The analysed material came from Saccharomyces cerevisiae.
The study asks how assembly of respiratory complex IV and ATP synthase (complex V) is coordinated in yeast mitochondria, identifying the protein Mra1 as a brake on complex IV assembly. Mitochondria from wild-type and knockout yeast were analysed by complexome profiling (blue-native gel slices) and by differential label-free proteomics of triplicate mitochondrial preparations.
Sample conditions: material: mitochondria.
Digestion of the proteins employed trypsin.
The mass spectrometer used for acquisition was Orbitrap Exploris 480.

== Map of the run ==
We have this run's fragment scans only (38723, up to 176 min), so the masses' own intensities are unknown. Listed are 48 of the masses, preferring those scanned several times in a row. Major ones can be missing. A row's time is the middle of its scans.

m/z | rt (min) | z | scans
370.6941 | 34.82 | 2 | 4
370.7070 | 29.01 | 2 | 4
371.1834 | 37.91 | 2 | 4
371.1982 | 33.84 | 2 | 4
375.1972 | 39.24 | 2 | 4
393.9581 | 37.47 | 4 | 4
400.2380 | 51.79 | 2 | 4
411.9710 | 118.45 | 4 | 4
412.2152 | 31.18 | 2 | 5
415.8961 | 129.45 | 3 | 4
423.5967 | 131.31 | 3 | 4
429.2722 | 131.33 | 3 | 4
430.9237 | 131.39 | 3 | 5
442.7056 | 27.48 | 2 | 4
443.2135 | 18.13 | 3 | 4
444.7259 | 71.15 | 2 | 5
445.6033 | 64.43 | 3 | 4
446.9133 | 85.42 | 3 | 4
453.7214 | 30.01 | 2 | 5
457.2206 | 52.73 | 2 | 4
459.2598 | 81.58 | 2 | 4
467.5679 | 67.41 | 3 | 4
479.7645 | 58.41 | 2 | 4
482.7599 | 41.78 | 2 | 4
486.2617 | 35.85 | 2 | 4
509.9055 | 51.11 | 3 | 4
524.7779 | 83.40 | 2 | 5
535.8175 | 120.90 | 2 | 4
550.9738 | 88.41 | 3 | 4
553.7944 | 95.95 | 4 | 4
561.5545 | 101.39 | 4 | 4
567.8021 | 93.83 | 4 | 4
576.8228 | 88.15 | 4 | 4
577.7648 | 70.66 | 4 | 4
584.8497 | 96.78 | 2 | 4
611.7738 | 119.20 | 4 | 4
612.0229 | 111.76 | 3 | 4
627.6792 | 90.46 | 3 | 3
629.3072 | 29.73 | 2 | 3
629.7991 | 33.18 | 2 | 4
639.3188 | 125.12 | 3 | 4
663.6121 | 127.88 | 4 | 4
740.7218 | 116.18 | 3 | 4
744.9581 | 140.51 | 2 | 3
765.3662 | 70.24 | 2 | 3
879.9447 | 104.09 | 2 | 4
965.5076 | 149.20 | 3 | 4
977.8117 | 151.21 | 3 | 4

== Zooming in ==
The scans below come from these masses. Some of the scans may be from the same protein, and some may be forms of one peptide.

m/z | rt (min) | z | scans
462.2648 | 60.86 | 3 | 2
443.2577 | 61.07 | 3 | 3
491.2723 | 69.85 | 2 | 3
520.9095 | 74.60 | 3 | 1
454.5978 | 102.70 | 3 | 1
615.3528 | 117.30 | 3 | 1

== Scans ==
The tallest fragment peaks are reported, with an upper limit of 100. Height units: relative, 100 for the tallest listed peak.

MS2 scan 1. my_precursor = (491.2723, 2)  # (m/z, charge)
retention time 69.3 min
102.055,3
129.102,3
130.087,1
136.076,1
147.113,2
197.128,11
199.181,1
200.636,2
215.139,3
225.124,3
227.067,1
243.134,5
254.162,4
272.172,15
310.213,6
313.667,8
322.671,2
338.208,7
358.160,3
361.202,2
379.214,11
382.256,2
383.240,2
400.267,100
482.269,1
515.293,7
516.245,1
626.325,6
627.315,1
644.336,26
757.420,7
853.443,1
Call: (pyro)-ELIEDPRK - likely, 75%
Fragment matches:
imm(E) 102.06
y1-H2O 129.10
y1-NH3 130.09
y1 147.11
a2 197.13
IE-CO internal 215.14
b2 225.12
IE internal 243.13
PR internal 254.16
a3 310.21
y5-H2O^2+ 313.67
y5^2+ 322.67
b3 338.21
IED internal 358.16
y6^2+ 379.21
y3-H2O 382.26
y3-NH3 383.24
y3 400.27
prec-H2O^2+ 482.27
y4 515.29
y5-H2O 626.33
y5-NH3 627.32
y5 644.34
y6 757.42

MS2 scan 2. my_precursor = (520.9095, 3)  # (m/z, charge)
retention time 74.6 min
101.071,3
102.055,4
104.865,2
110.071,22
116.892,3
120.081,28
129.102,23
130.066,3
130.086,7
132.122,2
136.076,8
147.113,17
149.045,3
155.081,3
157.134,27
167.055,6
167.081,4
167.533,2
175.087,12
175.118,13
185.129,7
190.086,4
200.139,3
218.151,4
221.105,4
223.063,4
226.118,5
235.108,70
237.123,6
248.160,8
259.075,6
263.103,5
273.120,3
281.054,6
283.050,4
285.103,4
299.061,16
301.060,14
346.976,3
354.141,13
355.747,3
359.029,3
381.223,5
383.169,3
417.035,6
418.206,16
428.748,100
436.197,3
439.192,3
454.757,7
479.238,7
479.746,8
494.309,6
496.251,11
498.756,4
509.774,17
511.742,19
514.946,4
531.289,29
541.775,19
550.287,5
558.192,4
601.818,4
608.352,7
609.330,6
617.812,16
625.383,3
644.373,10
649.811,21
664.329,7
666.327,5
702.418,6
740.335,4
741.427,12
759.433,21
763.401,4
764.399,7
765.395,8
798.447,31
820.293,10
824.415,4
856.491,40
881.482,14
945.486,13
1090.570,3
Call: DFSEHM(ox)GPILQDR - near certain, 99%
Fragment matches:
imm(Q) 101.07
imm(E) 102.06
imm(H) 110.07
imm(F) 120.08
y1 175.12
a2 235.11
b2 263.10
y2-NH3 273.12
SEH internal 354.14
y3 418.21
y9-CH4SO^2+ 509.77
y4 531.29
y9^2+ 541.78
y11-CH4SO^2+ 617.81
y5 644.37
y11^2+ 649.81
y6 741.43
y7 798.45
b7 820.29
y8-CH4SO 881.48
y8 945.49

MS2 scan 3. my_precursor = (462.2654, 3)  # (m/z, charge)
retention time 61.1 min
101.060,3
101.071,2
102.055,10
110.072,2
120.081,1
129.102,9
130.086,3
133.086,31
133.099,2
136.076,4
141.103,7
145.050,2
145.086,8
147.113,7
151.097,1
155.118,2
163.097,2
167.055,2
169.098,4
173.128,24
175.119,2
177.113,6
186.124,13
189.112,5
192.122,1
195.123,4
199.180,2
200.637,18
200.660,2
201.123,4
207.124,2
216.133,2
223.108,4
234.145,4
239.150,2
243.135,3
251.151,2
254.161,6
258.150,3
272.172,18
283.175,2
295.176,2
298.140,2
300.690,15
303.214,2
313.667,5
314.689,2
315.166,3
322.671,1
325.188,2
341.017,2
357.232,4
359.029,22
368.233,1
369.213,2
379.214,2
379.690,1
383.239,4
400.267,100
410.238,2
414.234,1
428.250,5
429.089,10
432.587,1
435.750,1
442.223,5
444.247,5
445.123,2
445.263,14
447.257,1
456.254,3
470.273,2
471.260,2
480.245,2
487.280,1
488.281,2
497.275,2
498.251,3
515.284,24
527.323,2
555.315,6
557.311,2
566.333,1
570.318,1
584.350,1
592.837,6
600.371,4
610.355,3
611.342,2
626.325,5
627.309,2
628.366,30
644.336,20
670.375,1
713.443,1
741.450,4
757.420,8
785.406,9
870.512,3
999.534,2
Call: TVK(cam)ELIEDPRK - likely, 75%
Fragment matches:
imm(E) 102.06
y1-H2O 129.10
y1-NH3 130.09
y1 147.11
a2 173.13
y3-NH3^2+ 192.12
y3^2+ 200.64
b2 201.12
EL internal 243.14
PR internal 254.16
y2 303.21
y5-H2O^2+ 313.67
b5^2+ 314.69
K(cam)E internal 315.17
y5^2+ 322.67
b3-H2O 368.23
b3-NH3 369.21
y6^2+ 379.21
y3-NH3 383.24
y3 400.27
K(cam)EL-H2O internal 410.24
VK(cam)E internal 414.23
K(cam)EL internal 428.25
b7^2+ 435.75
b4-H2O 497.28
b4-NH3 498.25
b4 515.28
y9^2+ 592.84
a5 600.37
b5-H2O 610.36
b5-NH3 611.34
y5-H2O 626.33
y5-NH3 627.31
b5 628.37
y5 644.34
b6 741.45
y6 757.42
y7 870.51

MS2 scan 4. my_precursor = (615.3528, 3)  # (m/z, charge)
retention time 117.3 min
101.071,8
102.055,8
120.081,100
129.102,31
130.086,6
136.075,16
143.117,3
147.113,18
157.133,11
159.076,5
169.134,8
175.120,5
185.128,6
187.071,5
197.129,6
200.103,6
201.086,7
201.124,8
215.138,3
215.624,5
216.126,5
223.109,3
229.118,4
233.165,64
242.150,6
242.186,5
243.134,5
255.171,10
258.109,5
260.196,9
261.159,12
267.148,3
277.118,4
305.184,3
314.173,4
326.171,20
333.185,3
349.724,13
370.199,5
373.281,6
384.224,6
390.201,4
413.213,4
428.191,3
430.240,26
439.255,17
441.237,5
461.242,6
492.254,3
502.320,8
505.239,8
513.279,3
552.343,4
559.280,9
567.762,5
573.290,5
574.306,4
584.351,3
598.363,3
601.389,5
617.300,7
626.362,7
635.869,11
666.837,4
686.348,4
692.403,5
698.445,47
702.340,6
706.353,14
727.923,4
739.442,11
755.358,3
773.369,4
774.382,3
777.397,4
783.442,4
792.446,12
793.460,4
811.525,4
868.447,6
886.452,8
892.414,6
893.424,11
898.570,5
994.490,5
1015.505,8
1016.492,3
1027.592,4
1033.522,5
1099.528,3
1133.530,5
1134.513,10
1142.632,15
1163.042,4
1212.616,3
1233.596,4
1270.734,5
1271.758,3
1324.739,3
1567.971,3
Call: FIEAIKDESLPVEIIK - near certain, 99%
Fragment matches:
imm(E) 102.06
imm(F) 120.08
y1-H2O 129.10
y1-NH3 130.09
y1 147.11
AI-CO internal 157.13
PV-CO internal 169.13
AI internal 185.13
PV internal 197.13
EA internal 201.09
SL internal 201.12
IE-CO internal 215.14
VE internal 229.12
a2 233.17
y2-H2O 242.19
IE internal 243.13
y2 260.20
b2 261.16
PVE internal 326.17
y6^2+ 349.72
y3 373.28
b3 390.20
LPVE internal 439.26
b4 461.24
y4 502.32
y5 601.39
y11^2+ 635.87
y12^2+ 692.40
y6 698.45
y13^2+ 727.92
y14-H2O^2+ 783.44
y14^2+ 792.45
y7 811.53
y8 898.57
b9-H2O 1015.51
b9-NH3 1016.49
y9 1027.59
b9 1033.52
y10 1142.63
y11 1270.73

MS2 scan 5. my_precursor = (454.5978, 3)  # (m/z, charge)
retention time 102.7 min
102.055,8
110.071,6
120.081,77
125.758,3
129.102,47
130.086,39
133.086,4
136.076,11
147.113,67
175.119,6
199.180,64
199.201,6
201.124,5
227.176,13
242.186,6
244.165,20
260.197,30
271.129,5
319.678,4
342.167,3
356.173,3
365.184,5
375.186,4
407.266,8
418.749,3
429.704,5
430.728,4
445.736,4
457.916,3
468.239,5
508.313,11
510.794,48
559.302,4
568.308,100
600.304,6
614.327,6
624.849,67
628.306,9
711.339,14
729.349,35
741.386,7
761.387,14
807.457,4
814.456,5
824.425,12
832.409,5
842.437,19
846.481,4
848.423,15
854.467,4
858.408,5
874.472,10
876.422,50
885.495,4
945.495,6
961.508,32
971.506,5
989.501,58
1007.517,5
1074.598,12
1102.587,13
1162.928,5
Call: LLDGREAVTFLK - near certain, 99%
Fragment matches:
imm(E) 102.06
imm(F) 120.08
y1-H2O 129.10
y1-NH3 130.09
y1 147.11
a2 199.18
VT internal 201.12
b2 227.18
y2-H2O 242.19
y2 260.20
y3 407.27
y4 508.31
y9^2+ 510.79
y10-H2O^2+ 559.30
y10^2+ 568.31
y11^2+ 624.85
y7 807.46
b8 854.47
a10 1074.60
b10 1102.59

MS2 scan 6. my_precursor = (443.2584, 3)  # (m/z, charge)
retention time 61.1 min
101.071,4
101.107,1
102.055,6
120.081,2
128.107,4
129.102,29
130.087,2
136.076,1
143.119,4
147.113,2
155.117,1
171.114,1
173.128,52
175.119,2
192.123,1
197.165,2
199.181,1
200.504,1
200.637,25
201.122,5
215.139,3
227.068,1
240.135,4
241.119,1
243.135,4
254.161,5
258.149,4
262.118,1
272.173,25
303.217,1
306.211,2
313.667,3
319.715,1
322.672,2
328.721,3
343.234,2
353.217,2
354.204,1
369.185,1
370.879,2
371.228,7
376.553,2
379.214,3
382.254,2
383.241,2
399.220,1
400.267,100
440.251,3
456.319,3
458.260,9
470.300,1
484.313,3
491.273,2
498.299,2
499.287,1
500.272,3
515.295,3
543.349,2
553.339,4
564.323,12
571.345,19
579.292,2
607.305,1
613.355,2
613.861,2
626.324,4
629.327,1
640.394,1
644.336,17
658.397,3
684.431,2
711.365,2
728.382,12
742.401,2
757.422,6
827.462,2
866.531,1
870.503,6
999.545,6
Call: TVKELIEDPRK - near certain, 99%
Fragment matches:
imm(K) 101.11
imm(E) 102.06
y1-H2O 129.10
y1-NH3 130.09
y1 147.11
a2 173.13
y3-NH3^2+ 192.12
y3^2+ 200.64
b2 201.12
EL-CO internal 215.14
EL internal 243.14
PR internal 254.16
y4^2+ 258.15
y2 303.22
y5-H2O^2+ 313.67
y5^2+ 322.67
KEL-H2O internal 353.22
KEL internal 371.23
y9^3+ 376.55
y6^2+ 379.21
y3-H2O 382.25
y3-NH3 383.24
y3 400.27
b4-H2O 440.25
b4 458.26
VKEL internal 470.30
KELI internal 484.31
y8-H2O^2+ 491.27
y8^2+ 500.27
y4 515.30
a5 543.35
b5-H2O 553.34
y9^2+ 564.32
b5 571.35
y10^2+ 613.86
y5-H2O 626.32
y5 644.34
b6 684.43
y6 757.42
y7 870.50
y8 999.55

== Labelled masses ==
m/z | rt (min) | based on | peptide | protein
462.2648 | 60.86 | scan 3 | TVK(cam)ELIEDPRK (uncertain) | KGD2, if the peptide is right
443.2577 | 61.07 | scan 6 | TVKELIEDPRK | KGD2
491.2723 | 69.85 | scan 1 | (pyro)-ELIEDPRK (uncertain) | KGD2, if the peptide is right
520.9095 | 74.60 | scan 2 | DFSEHM(ox)GPILQDR | CAT2
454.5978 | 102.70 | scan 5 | LLDGREAVTFLK | KGD2
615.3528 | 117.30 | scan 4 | FIEAIKDESLPVEIIK | CAT2

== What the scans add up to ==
- Scans 2 and 4: 2 peptides of Carnitine O-acetyltransferase, mitochondrial (CAT2, P32796). These scans cover residues 112-124 and 190-205 of its 670 residues.
- Scans 5 and 6: 2 peptides of Dihydrolipoyllysine-residue succinyltransferase component of 2-oxoglutarate dehydrogenase complex, mitochondrial (KGD2, P19262). These scans cover residues 437-459 of its 463 residues. Scans 1 and 3 may belong here too.